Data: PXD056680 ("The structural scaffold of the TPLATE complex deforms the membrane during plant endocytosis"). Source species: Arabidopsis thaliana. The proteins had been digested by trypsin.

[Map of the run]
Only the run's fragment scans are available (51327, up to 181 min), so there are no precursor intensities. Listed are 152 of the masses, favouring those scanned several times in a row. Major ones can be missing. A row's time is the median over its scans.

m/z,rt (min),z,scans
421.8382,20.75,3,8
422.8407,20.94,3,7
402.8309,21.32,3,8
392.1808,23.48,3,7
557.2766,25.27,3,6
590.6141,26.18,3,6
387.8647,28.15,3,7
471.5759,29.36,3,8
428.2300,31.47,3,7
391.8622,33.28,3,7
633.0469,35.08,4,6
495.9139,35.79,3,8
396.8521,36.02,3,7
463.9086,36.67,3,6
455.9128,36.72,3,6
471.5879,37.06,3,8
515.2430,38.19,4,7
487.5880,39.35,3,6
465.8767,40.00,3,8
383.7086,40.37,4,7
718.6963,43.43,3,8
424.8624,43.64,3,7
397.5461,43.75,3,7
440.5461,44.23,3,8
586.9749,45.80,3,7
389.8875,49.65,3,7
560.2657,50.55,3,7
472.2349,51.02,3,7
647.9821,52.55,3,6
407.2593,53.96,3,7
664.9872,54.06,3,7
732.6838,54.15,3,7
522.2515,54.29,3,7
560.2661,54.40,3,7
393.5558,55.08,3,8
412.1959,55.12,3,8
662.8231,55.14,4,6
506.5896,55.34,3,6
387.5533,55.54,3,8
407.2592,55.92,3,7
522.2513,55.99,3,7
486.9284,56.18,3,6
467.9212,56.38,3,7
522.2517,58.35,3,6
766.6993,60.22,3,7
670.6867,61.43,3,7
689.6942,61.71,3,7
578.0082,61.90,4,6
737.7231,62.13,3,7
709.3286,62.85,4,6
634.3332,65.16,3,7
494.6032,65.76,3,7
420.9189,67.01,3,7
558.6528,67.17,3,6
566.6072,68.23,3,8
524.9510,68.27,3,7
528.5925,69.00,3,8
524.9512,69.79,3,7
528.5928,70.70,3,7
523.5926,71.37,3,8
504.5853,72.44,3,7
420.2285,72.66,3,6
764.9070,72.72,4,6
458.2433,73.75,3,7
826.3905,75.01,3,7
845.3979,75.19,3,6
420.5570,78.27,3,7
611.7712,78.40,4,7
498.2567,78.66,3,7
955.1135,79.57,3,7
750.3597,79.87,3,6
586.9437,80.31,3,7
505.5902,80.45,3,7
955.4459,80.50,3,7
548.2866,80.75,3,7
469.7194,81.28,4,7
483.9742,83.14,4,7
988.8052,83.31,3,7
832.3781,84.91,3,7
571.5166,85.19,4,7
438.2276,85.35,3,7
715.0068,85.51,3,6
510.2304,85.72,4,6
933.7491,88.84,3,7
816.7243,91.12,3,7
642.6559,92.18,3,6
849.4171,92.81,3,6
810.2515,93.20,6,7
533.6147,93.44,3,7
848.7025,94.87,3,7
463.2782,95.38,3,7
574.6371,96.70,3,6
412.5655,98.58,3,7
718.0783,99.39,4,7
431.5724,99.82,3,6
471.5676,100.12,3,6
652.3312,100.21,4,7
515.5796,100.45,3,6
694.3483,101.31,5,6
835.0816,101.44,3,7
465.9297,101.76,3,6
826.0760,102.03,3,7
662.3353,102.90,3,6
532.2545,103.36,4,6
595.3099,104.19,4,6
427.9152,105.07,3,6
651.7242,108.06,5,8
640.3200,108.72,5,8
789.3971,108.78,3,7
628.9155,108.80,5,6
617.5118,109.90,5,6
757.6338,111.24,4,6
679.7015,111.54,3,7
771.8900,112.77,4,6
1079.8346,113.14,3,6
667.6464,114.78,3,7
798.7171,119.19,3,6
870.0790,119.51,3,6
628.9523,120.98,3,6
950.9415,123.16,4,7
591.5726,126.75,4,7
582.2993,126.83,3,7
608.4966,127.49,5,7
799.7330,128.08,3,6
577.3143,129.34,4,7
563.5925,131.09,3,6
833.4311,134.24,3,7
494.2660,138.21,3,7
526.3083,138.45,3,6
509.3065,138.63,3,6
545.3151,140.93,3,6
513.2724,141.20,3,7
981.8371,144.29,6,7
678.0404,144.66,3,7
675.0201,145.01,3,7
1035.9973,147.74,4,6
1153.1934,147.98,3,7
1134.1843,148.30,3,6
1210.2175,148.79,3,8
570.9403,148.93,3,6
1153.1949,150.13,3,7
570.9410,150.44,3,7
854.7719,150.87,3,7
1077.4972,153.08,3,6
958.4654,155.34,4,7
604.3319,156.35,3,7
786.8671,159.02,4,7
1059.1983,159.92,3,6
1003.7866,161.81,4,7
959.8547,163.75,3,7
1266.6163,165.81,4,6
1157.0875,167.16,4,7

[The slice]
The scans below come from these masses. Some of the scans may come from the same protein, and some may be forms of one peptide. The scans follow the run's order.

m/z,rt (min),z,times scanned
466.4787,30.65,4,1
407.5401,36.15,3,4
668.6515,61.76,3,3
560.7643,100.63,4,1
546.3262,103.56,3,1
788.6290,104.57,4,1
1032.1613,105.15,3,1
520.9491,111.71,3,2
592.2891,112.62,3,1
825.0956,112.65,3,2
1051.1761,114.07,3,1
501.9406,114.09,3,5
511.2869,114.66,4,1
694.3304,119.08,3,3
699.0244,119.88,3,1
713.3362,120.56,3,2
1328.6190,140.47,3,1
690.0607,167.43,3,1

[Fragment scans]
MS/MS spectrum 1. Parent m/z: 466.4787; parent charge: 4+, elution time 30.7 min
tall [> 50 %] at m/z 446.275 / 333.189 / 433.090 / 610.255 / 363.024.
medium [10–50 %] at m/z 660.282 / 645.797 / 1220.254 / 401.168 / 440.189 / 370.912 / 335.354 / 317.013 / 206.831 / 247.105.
Peak annotations: [(333.189, "y3"), (446.275, "y4"), (610.255, "b12++"), (440.189, "b13+++")]
Candidate sequences: {"SNDPHGLHC(+57.02)SGGVVLASR": "60%"}

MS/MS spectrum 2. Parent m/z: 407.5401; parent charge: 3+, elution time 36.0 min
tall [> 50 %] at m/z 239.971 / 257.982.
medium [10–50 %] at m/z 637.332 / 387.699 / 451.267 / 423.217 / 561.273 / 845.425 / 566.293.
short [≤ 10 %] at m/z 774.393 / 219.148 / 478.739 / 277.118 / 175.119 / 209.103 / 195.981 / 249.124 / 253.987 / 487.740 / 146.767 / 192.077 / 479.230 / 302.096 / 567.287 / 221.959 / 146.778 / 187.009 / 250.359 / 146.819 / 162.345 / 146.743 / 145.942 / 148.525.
Peak annotations: [(175.119, "y1"), (451.267, "y3"), (566.293, "y4"), (637.332, "y5"), (774.393, "y6"), (387.699, "y6++"), (845.425, "y7"), (423.217, "y7++"), (487.740, "y8++"), (561.273, "y9++"), (479.230, "y8-NH3++"), (219.148, "a2")]
Candidate sequences: {"VFEAHADYIR": "99%"}

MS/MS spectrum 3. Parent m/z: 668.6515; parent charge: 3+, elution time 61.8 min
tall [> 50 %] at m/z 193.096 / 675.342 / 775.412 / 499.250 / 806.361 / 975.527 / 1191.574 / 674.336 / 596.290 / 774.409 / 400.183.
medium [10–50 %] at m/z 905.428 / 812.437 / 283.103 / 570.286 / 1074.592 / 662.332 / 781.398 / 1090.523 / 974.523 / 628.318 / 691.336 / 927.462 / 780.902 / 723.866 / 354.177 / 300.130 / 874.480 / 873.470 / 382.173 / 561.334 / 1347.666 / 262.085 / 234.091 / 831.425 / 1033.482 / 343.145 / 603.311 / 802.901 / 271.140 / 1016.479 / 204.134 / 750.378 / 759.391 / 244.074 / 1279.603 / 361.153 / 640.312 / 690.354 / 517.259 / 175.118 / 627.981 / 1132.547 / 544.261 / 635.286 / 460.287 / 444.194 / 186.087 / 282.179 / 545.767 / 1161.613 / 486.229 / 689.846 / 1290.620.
Peak annotations: no ion series assigned
Candidate sequences: no confident match

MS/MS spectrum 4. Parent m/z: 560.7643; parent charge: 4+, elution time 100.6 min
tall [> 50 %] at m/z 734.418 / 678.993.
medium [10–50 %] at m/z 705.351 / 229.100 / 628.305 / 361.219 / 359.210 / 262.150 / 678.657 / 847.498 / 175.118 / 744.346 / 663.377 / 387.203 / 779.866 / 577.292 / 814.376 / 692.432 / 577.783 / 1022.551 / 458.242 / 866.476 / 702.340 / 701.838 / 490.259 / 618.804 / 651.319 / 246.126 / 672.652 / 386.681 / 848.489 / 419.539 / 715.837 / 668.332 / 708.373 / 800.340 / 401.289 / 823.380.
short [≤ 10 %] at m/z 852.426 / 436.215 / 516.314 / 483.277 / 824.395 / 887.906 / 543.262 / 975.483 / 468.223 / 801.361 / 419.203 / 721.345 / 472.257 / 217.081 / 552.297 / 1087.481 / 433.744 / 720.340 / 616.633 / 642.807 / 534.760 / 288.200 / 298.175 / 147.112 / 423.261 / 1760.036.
Peak annotations: no ion series assigned
Candidate sequences: no confident match

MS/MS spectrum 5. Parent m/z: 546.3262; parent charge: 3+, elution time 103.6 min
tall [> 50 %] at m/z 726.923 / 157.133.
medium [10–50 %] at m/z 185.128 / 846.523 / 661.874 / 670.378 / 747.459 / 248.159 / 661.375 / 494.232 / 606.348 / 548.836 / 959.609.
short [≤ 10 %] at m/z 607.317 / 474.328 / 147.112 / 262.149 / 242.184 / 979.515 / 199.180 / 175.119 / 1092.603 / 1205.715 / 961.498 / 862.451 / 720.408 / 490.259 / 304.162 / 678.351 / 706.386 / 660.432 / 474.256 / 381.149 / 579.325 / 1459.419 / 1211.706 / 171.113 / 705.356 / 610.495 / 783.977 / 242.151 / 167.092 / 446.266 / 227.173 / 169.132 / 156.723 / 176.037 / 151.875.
Peak annotations: [(147.112, "y1"), (248.159, "y2"), (474.328, "y4"), (660.432, "y6"), (747.459, "y7"), (846.523, "y8"), (959.609, "y9"), (548.836, "y10++"), (1211.706, "y11"), (606.348, "y11++"), (670.378, "y12++"), (726.923, "y13++"), (185.128, "b2"), (678.351, "b6"), (661.375, "y12-H2O++"), (661.874, "y12-NH3++"), (157.133, "a2"), (199.180, "internal LI-CO"), (227.173, "internal LI"), (381.149, "internal QDH"), (494.232, "internal IQDH")]
Candidate sequences: {"ALIQDHIVSSVLLTK": "99%"}

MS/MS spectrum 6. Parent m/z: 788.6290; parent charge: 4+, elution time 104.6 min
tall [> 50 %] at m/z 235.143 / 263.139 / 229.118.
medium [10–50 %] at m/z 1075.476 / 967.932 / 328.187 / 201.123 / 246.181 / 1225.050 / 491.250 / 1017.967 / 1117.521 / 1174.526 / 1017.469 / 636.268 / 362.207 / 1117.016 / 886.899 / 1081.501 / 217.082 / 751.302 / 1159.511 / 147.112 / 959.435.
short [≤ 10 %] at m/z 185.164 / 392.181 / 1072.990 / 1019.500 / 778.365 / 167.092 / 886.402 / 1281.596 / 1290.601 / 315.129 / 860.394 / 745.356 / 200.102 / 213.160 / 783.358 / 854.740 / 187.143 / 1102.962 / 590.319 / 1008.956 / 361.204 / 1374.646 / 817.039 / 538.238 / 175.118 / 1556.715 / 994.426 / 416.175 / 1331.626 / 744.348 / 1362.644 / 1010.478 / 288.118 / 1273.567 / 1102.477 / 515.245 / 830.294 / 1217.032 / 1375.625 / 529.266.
Peak annotations: [(147.112, "y1"), (246.181, "y2"), (361.204, "y3"), (636.268, "y5"), (751.302, "y6"), (1075.476, "y9"), (538.238, "y9++"), (1290.601, "y11"), (778.365, "y13++"), (886.402, "y15++"), (967.932, "y16++"), (1017.469, "y17++"), (1081.501, "y18++"), (1117.016, "y19++"), (1174.526, "y20++"), (783.358, "y20+++"), (1225.050, "y21++"), (817.039, "y21+++"), (1281.596, "y22++"), (854.740, "y22+++"), (263.139, "b2"), (362.207, "b3"), (491.250, "b4"), (590.319, "b5"), (1273.567, "y11-NH3"), (959.435, "y16-NH3++"), (1008.956, "y17-NH3++"), (1072.990, "y18-NH3++"), (235.143, "a2"), (185.164, "internal VL-CO"), (200.102, "internal AQ"), (201.123, "internal VE-CO"), (213.160, "internal VL"), (217.082, "internal TD"), (229.118, "internal VE"), (288.118, "internal TDA"), (315.129, "internal DAQ"), (328.187, "internal VVE"), (416.175, "internal TDAQ"), (886.899, "y15++ 13C"), (1017.967, "y17++ 13C"), (1117.521, "y19++ 13C")]
Candidate sequences: {"YVVEVLTDAQVYSEH(+57.02)ASKPNIDC(+57.02)DDVK": "70%"}

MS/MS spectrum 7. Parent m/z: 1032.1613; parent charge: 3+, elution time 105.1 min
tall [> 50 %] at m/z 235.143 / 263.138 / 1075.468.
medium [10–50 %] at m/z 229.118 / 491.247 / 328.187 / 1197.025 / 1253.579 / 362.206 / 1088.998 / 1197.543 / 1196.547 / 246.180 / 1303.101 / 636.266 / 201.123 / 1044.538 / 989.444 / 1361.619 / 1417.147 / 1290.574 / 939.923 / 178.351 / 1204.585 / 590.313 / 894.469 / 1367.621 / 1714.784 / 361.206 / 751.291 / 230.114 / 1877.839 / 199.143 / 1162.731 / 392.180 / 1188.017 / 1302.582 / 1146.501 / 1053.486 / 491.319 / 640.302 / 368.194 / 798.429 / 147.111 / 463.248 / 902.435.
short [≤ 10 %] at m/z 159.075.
Peak annotations: [(147.111, "y1"), (246.180, "y2"), (361.206, "y3"), (636.266, "y5"), (751.291, "y6"), (1075.468, "y9"), (1290.574, "y11"), (1361.619, "y12"), (1714.784, "y15"), (1877.839, "y16"), (1196.547, "y21++"), (263.138, "b2"), (362.206, "b3"), (491.247, "b4"), (590.313, "b5"), (1367.621, "b24++"), (1188.017, "y21-NH3++"), (235.143, "a2"), (159.075, "internal AS"), (199.143, "internal VV"), (201.123, "internal VE-CO"), (229.118, "internal VE"), (328.187, "internal VVE")]
Candidate sequences: {"YVVEVLTDAQVYSEHASKPNIDC(+57.02)DDVK": "99%"}

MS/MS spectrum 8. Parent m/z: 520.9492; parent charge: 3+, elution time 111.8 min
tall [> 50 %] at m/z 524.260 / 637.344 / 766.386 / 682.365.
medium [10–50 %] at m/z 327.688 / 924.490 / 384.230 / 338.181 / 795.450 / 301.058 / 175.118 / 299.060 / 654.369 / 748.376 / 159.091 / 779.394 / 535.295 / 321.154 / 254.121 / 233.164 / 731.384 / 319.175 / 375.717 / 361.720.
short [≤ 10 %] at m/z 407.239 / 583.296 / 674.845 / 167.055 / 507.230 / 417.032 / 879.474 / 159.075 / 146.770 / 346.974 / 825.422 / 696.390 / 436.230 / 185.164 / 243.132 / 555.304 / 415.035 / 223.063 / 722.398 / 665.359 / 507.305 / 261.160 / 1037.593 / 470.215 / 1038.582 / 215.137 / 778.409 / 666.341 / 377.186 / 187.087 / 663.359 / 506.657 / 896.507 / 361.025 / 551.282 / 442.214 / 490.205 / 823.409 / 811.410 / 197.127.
Peak annotations: [(175.118, "y1"), (338.181, "y2"), (524.260, "y3"), (637.344, "y4"), (319.175, "y4++"), (766.386, "y5"), (879.474, "y6"), (674.845, "y9++"), (731.384, "y10++"), (407.239, "b3"), (535.295, "b4"), (682.365, "b5"), (795.450, "b6"), (924.490, "b7"), (321.154, "y2-NH3"), (507.230, "y3-NH3"), (254.121, "y3-NH3++"), (748.376, "y5-H2O"), (185.164, "a2"), (507.305, "a4"), (654.369, "a5"), (215.137, "internal LE-CO"), (233.164, "internal FL-CO"), (243.132, "internal LE"), (261.160, "internal FL"), (436.230, "internal IH(+57.02)Q"), (470.215, "internal H(+57.02)QF"), (583.296, "internal IH(+57.02)QF"), (159.091, "Imm-W")]
Candidate sequences: {"VIH(+57.02)QFLELWYR": "90%"}

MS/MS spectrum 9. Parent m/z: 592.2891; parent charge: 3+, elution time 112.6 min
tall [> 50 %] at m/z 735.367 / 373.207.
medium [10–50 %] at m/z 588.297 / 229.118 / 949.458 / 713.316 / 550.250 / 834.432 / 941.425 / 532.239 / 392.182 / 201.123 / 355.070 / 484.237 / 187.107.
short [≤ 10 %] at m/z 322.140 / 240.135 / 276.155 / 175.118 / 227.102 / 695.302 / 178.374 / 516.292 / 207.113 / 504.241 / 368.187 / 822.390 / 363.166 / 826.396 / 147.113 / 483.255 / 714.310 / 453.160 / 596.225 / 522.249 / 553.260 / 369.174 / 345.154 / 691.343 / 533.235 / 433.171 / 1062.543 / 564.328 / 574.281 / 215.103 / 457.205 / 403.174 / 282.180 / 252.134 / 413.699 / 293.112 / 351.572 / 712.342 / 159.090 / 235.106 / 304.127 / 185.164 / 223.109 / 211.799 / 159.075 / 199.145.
Peak annotations: [(147.113, "y1"), (276.155, "y2"), (373.207, "y3"), (187.107, "y3++"), (588.297, "y5"), (735.367, "y6"), (368.187, "y6++"), (834.432, "y7"), (949.458, "y8"), (1062.543, "y9"), (229.118, "b2"), (392.182, "b3"), (550.250, "b5"), (713.316, "b6"), (826.396, "b7"), (941.425, "b8"), (483.255, "y4-H2O"), (484.237, "y4-NH3"), (532.239, "b5-H2O"), (695.302, "b6-H2O"), (201.123, "a2"), (159.075, "internal SA"), (207.113, "internal AY-CO"), (215.103, "internal DV"), (227.102, "internal PE"), (235.106, "internal AY"), (293.112, "internal EY"), (304.127, "internal YSA-H2O"), (322.140, "internal YSA"), (345.154, "internal FSQ-H2O"), (363.166, "internal FSQ")]
Candidate sequences: {"VEYSAYLDVFSQPEK": "99%"}

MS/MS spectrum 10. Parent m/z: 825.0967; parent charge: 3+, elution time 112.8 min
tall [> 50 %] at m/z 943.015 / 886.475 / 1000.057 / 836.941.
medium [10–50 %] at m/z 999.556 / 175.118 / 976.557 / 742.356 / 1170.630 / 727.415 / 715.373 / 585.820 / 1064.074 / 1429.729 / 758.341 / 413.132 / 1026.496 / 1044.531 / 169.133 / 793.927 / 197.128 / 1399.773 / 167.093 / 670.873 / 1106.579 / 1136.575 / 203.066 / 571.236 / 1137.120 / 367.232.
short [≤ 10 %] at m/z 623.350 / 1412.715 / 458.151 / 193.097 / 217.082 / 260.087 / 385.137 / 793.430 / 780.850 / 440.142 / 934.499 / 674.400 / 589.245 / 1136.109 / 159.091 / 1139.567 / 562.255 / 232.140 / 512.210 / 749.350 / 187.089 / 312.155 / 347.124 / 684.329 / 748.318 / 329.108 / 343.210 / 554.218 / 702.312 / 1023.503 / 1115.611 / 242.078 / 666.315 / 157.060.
Peak annotations: [(175.118, "y1"), (623.350, "y5"), (1429.729, "y13"), (715.373, "y13++"), (793.430, "y14++"), (836.941, "y15++"), (886.475, "y16++"), (943.015, "y17++"), (999.556, "y18++"), (1064.074, "y19++"), (1136.109, "y21++"), (203.066, "b2"), (260.087, "b3"), (589.245, "b6"), (1044.531, "b10"), (1412.715, "y13-NH3"), (934.499, "y17-NH3++"), (242.078, "b3-H2O"), (329.108, "b4-H2O"), (458.151, "b5-H2O"), (571.236, "b6-H2O"), (217.082, "internal SE"), (343.210, "internal VSR"), (793.927, "y14++ 13C"), (1000.057, "y18++ 13C")]
Candidate sequences: {"SDGSELLVSRPPEGANQLTISFR": "99%"}

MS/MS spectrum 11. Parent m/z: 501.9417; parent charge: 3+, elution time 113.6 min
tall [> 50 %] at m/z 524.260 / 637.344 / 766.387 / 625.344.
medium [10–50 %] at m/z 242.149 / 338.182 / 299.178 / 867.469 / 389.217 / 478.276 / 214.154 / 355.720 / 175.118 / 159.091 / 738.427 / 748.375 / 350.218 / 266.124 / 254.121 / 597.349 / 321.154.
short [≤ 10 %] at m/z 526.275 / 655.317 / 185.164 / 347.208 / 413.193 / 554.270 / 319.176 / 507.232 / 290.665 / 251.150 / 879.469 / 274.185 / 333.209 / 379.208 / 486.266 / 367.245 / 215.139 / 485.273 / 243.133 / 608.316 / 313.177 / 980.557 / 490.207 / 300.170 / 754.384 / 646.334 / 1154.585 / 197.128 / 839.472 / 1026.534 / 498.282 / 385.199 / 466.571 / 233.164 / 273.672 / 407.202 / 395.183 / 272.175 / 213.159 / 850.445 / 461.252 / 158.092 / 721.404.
Relative to scan 8, the neutral mass is about 57.02 Da lighter. Recurring here: scan 8's y1, y2, y3, y4, y4++, y5 and y6. Moved by the same mass: that scan's b3 to 350.218, b4 to 478.276, b5 to 625.344, b6 to 738.427, b7 to 867.469.
Peak annotations: [(175.118, "y1"), (338.182, "y2"), (524.260, "y3"), (637.344, "y4"), (319.176, "y4++"), (766.387, "y5"), (879.469, "y6"), (1026.534, "y7"), (646.334, "y9++"), (213.159, "b2"), (350.218, "b3"), (478.276, "b4"), (625.344, "b5"), (313.177, "b5++"), (738.427, "b6"), (867.469, "b7"), (980.557, "b8"), (158.092, "y1-NH3"), (321.154, "y2-NH3"), (507.232, "y3-NH3"), (254.121, "y3-NH3++"), (748.375, "y5-H2O"), (461.252, "b4-NH3"), (608.316, "b5-NH3"), (721.404, "b6-NH3"), (850.445, "b7-NH3"), (185.164, "a2"), (597.349, "a5"), (839.472, "a7"), (215.139, "internal LE-CO"), (243.133, "internal LE"), (251.150, "internal IH"), (266.124, "internal HQ"), (272.175, "internal LW-CO"), (300.170, "internal LW"), (379.208, "internal IHQ"), (389.217, "internal QFL"), (413.193, "internal HQF"), (526.275, "internal IHQF"), (159.091, "Imm-W")]
Candidate sequences: {"VIHQFLELWYR": "99%"}

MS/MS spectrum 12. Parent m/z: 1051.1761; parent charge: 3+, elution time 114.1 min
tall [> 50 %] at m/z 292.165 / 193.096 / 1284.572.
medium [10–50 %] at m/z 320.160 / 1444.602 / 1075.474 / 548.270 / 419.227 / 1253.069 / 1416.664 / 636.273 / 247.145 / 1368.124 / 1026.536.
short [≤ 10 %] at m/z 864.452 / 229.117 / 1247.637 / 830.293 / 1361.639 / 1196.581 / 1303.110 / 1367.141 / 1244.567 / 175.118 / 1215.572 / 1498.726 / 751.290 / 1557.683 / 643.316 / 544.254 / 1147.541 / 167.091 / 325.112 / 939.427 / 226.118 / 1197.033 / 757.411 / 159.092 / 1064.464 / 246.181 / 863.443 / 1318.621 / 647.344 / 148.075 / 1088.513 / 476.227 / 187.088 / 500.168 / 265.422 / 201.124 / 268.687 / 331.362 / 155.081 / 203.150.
Peak annotations: [(246.181, "y2"), (476.227, "y4"), (636.273, "y5"), (751.290, "y6"), (1075.474, "y9"), (1361.639, "y12"), (939.427, "y16++"), (1088.513, "y19++"), (1253.069, "y22++"), (1367.141, "y24++"), (1416.664, "y25++"), (320.160, "b2"), (419.227, "b3"), (548.270, "b4"), (647.344, "b5"), (1244.567, "y22-NH3++"), (193.096, "a1"), (292.165, "a2"), (201.124, "internal VE-CO"), (229.117, "internal VE")]
Candidate sequences: {"(+57.02)-YVVEVLTDAQVYSEHASKPNIDC(+57.02)DDVK": "30%"}

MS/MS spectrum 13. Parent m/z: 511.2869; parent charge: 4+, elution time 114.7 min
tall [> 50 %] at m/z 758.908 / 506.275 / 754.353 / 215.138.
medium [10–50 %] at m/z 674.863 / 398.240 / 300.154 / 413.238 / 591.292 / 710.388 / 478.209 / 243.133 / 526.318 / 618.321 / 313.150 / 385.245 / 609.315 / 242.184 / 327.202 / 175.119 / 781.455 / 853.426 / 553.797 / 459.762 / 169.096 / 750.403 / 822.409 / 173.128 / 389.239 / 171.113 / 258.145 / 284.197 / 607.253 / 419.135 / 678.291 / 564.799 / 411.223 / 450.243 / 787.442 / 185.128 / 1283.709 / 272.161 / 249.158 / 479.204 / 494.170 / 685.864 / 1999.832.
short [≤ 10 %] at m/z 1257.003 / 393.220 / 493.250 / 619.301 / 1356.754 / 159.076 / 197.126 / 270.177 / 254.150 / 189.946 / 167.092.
Peak annotations: [(389.239, "y3"), (781.455, "y7"), (459.762, "y8++"), (553.797, "y10++"), (618.321, "y11++"), (674.863, "y12++"), (450.243, "y12+++"), (710.388, "y13++"), (506.275, "y14+++"), (243.133, "b2"), (300.154, "b3"), (413.238, "b4"), (526.318, "b5"), (258.145, "y2-H2O"), (609.315, "y11-H2O++"), (750.403, "y14-NH3++"), (215.138, "a2"), (272.161, "a3"), (385.245, "a4"), (169.096, "internal PA"), (171.113, "internal GI"), (185.128, "internal AL"), (284.197, "internal GII"), (411.223, "internal PALE")]
Candidate sequences: {"LEGIIPALETSHALAHLEK": "99%"}

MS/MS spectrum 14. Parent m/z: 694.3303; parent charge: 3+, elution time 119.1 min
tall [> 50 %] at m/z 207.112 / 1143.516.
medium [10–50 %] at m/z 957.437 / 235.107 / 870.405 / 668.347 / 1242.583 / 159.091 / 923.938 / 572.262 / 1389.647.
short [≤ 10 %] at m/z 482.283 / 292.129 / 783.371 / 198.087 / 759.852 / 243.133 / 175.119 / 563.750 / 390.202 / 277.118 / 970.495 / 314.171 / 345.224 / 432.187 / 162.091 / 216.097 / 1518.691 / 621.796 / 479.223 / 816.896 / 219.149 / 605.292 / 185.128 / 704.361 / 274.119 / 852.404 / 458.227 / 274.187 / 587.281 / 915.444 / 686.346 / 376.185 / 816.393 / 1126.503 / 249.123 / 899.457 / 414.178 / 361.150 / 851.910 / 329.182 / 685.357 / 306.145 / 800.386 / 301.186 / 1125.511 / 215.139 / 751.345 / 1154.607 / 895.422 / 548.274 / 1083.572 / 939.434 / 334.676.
Peak annotations: [(175.119, "y1"), (274.187, "y2"), (345.224, "y3"), (482.283, "y4"), (668.347, "y6"), (334.676, "y6++"), (783.371, "y7"), (870.405, "y8"), (957.437, "y9"), (479.223, "y9++"), (1143.516, "y10"), (572.262, "y10++"), (1242.583, "y11"), (621.796, "y11++"), (1389.647, "y12"), (1518.691, "y13"), (759.852, "y13++"), (816.393, "y14++"), (851.910, "y15++"), (895.422, "y16++"), (923.938, "y17++"), (235.107, "b2"), (292.129, "b3"), (939.434, "y9-H2O"), (1125.511, "y10-H2O"), (563.750, "y10-NH3++"), (751.345, "y13-NH3++"), (274.119, "b3-H2O"), (361.150, "b4-H2O"), (432.187, "b5-H2O"), (207.112, "a2"), (185.128, "internal AL"), (198.087, "internal GSA-H2O"), (215.139, "internal LE-CO"), (216.097, "internal GSA"), (243.133, "internal LE"), (249.123, "internal EF-CO"), (277.118, "internal EF"), (314.171, "internal ALE"), (329.182, "internal GSAL"), (376.185, "internal EFV"), (390.202, "internal LEF"), (159.091, "Imm-W"), (816.896, "y14++ 13C"), (852.404, "y15++ 13C")]
Candidate sequences: {"SFGSALEFVWSSDGEHAVR": "99%"}

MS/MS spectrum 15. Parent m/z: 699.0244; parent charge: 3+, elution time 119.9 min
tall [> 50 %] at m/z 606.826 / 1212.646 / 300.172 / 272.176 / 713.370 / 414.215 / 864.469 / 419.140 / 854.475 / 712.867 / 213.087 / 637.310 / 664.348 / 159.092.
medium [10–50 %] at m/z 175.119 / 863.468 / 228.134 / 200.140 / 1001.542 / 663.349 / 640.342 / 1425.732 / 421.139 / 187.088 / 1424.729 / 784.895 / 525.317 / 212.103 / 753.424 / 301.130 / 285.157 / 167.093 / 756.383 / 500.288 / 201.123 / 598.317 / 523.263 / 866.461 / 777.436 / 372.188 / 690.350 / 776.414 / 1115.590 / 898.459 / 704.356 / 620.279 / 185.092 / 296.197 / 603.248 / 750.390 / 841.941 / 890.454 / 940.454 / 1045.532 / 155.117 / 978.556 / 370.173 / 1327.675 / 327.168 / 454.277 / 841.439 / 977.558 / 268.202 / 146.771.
Peak annotations: [(454.277, "y3"), (525.317, "y4"), (640.342, "y5"), (753.424, "y6"), (854.475, "y7"), (1001.542, "y8"), (1115.590, "y9"), (1212.646, "y10"), (606.826, "y10++"), (1327.675, "y11"), (664.348, "y11++"), (1424.729, "y12"), (712.867, "y12++"), (756.383, "y13++"), (784.895, "y14++"), (841.439, "y15++"), (898.459, "y16++"), (300.172, "b2"), (414.215, "b3"), (598.317, "y10-NH3++"), (704.356, "y12-NH3++"), (750.390, "b7-H2O"), (272.176, "a2"), (185.092, "internal SP"), (200.140, "internal NL-CO"), (212.103, "internal PN"), (213.087, "internal PD"), (228.134, "internal NL"), (285.157, "internal NLG"), (301.130, "internal WN"), (372.188, "internal NLGS"), (159.092, "Imm-W"), (713.370, "y12++ 13C"), (841.941, "y15++ 13C"), (1425.732, "y12 13C")]
Candidate sequences: {"IWNLGSPDPNFTLDAH(+57.02)LK": "70%"}

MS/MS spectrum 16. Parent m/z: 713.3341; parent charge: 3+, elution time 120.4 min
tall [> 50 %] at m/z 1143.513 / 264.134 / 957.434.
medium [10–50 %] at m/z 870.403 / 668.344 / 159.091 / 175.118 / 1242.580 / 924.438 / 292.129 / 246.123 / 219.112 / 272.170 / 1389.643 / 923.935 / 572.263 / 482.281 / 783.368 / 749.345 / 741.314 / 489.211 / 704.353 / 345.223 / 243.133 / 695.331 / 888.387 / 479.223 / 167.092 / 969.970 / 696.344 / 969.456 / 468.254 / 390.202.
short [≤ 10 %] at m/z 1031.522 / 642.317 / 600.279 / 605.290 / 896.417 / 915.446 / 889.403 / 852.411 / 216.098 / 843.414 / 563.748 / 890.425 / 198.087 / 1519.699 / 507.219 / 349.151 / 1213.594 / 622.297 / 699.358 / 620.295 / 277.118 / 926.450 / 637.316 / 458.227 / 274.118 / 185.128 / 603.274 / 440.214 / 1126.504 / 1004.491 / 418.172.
Against scan 14, the neutral mass is about 57.01 Da heavier. Recurring here: that scan's y8, y9, y9++, y10, y10++, y11, y12 and y17++.
Peak annotations: [(175.118, "y1"), (345.223, "y3"), (482.281, "y4"), (668.344, "y6"), (783.368, "y7"), (870.403, "y8"), (957.434, "y9"), (479.223, "y9++"), (1143.513, "y10"), (572.263, "y10++"), (1242.580, "y11"), (1389.643, "y12"), (695.331, "y12++"), (923.935, "y17++"), (292.129, "b2"), (349.151, "b3"), (507.219, "b5"), (620.295, "b6"), (749.345, "b7"), (896.417, "b8"), (563.748, "y10-NH3++"), (274.118, "b2-H2O"), (418.172, "b4-H2O"), (489.211, "b5-H2O"), (888.387, "b16-H2O++"), (264.134, "a2"), (185.128, "internal AL"), (198.087, "internal GSA-H2O"), (216.098, "internal GSA"), (243.133, "internal LE"), (277.118, "internal EF"), (390.202, "internal LEF"), (159.091, "Imm-W"), (924.438, "y17++ 13C")]
Candidate sequences: {"(+57.02)-SFGSALEFVWSSDGEHAVR": "70%"}

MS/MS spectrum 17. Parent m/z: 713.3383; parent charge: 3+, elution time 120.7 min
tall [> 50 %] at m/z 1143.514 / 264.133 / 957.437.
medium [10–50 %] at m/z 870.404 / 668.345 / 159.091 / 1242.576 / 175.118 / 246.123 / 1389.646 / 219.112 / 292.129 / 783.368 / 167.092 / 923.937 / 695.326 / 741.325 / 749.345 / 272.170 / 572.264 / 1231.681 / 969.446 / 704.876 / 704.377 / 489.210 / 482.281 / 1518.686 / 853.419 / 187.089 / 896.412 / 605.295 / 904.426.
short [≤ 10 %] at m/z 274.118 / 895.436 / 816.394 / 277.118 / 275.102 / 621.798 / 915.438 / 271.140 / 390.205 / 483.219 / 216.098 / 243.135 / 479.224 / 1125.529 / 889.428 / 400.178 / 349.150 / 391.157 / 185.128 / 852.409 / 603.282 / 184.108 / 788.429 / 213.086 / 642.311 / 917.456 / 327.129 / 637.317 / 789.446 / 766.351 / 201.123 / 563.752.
Relative to scan 14, this peptide measures about 57.02 Da heavier. Recurring here: that scan's y10, y10++, y11, y11++, y12, y13, y14++ and y17++. Moved by the same mass: that scan's b2 to 292.129, b3 to 349.150.
Peak annotations: [(175.118, "y1"), (482.281, "y4"), (668.345, "y6"), (783.368, "y7"), (870.404, "y8"), (957.437, "y9"), (479.224, "y9++"), (1143.514, "y10"), (572.264, "y10++"), (1242.576, "y11"), (621.798, "y11++"), (1389.646, "y12"), (695.326, "y12++"), (1518.686, "y13"), (816.394, "y14++"), (923.937, "y17++"), (292.129, "b2"), (349.150, "b3"), (749.345, "b7"), (896.412, "b8"), (766.351, "y7-NH3"), (563.752, "y10-NH3++"), (274.118, "b2-H2O"), (489.210, "b5-H2O"), (264.133, "a2"), (185.128, "internal AL"), (216.098, "internal GSA"), (243.135, "internal LE"), (277.118, "internal EF"), (159.091, "Imm-W")]
Candidate sequences: {"(+57.02)-SFGSALEFVWSSDGEHAVR": "65%"}

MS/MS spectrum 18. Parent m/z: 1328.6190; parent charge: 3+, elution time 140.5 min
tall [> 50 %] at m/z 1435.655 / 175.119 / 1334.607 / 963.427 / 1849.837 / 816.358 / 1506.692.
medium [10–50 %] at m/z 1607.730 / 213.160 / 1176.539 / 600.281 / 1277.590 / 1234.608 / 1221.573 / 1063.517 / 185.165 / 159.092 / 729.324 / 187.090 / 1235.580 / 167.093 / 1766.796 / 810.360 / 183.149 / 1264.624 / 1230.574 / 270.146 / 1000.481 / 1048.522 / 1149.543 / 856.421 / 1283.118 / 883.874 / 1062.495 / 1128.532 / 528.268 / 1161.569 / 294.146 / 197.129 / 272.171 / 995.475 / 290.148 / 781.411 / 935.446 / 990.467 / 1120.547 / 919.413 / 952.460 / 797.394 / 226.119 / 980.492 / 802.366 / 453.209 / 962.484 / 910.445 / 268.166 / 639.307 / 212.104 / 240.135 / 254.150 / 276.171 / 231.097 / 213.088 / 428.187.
Peak annotations: [(175.119, "y1"), (290.148, "y2"), (453.209, "y3"), (600.281, "y4"), (729.324, "y5"), (816.358, "y6"), (963.427, "y7"), (1062.495, "y8"), (1176.539, "y9"), (1277.590, "y10"), (1334.607, "y11"), (1435.655, "y12"), (1506.692, "y13"), (1607.730, "y14"), (1849.837, "y17"), (213.160, "b2"), (1221.573, "b11"), (883.874, "b15++"), (810.360, "b14-H2O++"), (1230.574, "b23-H2O++"), (185.165, "a2"), (213.088, "internal ET-H2O"), (231.097, "internal ET"), (159.092, "Imm-W")]
Candidate sequences: {"LVETYEDKDGAWDDEIAALGGQTATGTNVFSEFYDR": "90%"}

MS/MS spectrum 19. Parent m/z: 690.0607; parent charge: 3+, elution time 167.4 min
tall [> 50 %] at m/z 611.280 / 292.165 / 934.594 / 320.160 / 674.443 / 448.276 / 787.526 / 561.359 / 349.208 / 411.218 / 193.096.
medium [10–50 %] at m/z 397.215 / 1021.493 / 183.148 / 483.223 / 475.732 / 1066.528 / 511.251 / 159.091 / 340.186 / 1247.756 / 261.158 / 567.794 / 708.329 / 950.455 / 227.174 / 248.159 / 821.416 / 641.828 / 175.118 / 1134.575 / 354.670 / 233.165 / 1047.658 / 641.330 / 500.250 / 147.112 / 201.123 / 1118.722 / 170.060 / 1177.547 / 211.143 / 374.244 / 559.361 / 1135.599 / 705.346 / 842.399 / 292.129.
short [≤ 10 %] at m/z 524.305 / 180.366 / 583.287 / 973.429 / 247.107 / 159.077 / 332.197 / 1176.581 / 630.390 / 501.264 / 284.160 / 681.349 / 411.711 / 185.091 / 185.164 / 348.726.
Peak annotations: [(147.112, "y1"), (248.159, "y2"), (349.208, "y3"), (448.276, "y4"), (561.359, "y5"), (674.443, "y6"), (787.526, "y7"), (934.594, "y8"), (1118.722, "y10"), (1247.756, "y11"), (320.160, "b2"), (483.223, "b3"), (611.280, "b4"), (708.329, "b5"), (821.416, "b6"), (950.455, "b7"), (1021.493, "b8"), (1134.575, "b9"), (193.096, "a1"), (292.165, "a2"), (583.287, "a4"), (183.148, "internal PI-CO"), (201.123, "internal VT"), (211.143, "internal PI"), (227.174, "internal LL"), (233.165, "internal LF-CO"), (261.158, "internal LF"), (292.129, "internal YQ"), (332.197, "internal ALF"), (340.186, "internal PIE"), (374.244, "internal LFL"), (524.305, "internal PIEAL")]
Candidate sequences: {"(+57.02)-YVYQPIEALFLLLVTTK": "45%"}

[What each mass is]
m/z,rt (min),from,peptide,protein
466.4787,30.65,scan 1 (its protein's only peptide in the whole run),SNDPHGLHC(+57.02)SGGVVLASR (uncertain),"VHA-E1, if the peptide is right (rests on one peptide)"
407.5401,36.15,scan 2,VFEAHADYIR,At1g79990
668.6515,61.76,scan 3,not assigned,-
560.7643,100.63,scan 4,not assigned,-
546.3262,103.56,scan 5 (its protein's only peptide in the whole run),ALIQDHIVSSVLLTK,NRPA1 (rests on one peptide)
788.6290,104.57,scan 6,YVVEVLTDAQVYSEH(+57.02)ASKPNIDC(+57.02)DDVK (uncertain),"TAF9, if the peptide is right"
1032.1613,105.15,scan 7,YVVEVLTDAQVYSEHASKPNIDC(+57.02)DDVK,TAF9
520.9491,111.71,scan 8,VIH(+57.02)QFLELWYR,TAF9
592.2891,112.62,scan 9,VEYSAYLDVFSQPEK,ATO
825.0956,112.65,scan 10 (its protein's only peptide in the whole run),SDGSELLVSRPPEGANQLTISFR,GATA25 (rests on one peptide)
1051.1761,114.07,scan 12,(+57.02)-YVVEVLTDAQVYSEHASKPNIDC(+57.02)DDVK (only a guess),"TAF9, if the peptide is right"
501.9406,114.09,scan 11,VIHQFLELWYR,TAF9
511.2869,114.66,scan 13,LEGIIPALETSHALAHLEK,TSB2
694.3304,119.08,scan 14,SFGSALEFVWSSDGEHAVR,At1g79990
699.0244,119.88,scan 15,IWNLGSPDPNFTLDAH(+57.02)LK (uncertain),"At1g79990, if the peptide is right"
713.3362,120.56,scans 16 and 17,(+57.02)-SFGSALEFVWSSDGEHAVR (uncertain),"At1g79990, if the peptide is right"
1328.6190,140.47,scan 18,LVETYEDKDGAWDDEIAALGGQTATGTNVFSEFYDR,ATO
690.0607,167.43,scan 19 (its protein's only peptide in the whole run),(+57.02)-YVYQPIEALFLLLVTTK (only a guess),"At5g05010, if the peptide is right (rests on one peptide)"

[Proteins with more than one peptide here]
- Scans 2 and 14: 2 peptides of Coatomer subunit beta'-1 (At1g79990, Q9CAA0). These scans cover residues 94-103 and 387-405 of its 920 residues. Scans 15, 16 and 17 may belong here too.
- Scans 7, 8 and 11: 2 peptides of Transcription initiation factor TFIID subunit 9 (TAF9, Q9SYH2). These scans cover residues 32-69 of its 183 residues. Scans 6 and 12 may belong here too.
- Scans 9 and 18: 2 peptides of Splicing factor SF3a60 homolog (ATO, Q9FG01). These scans cover residues 58-93 and 156-170 of its 504 residues.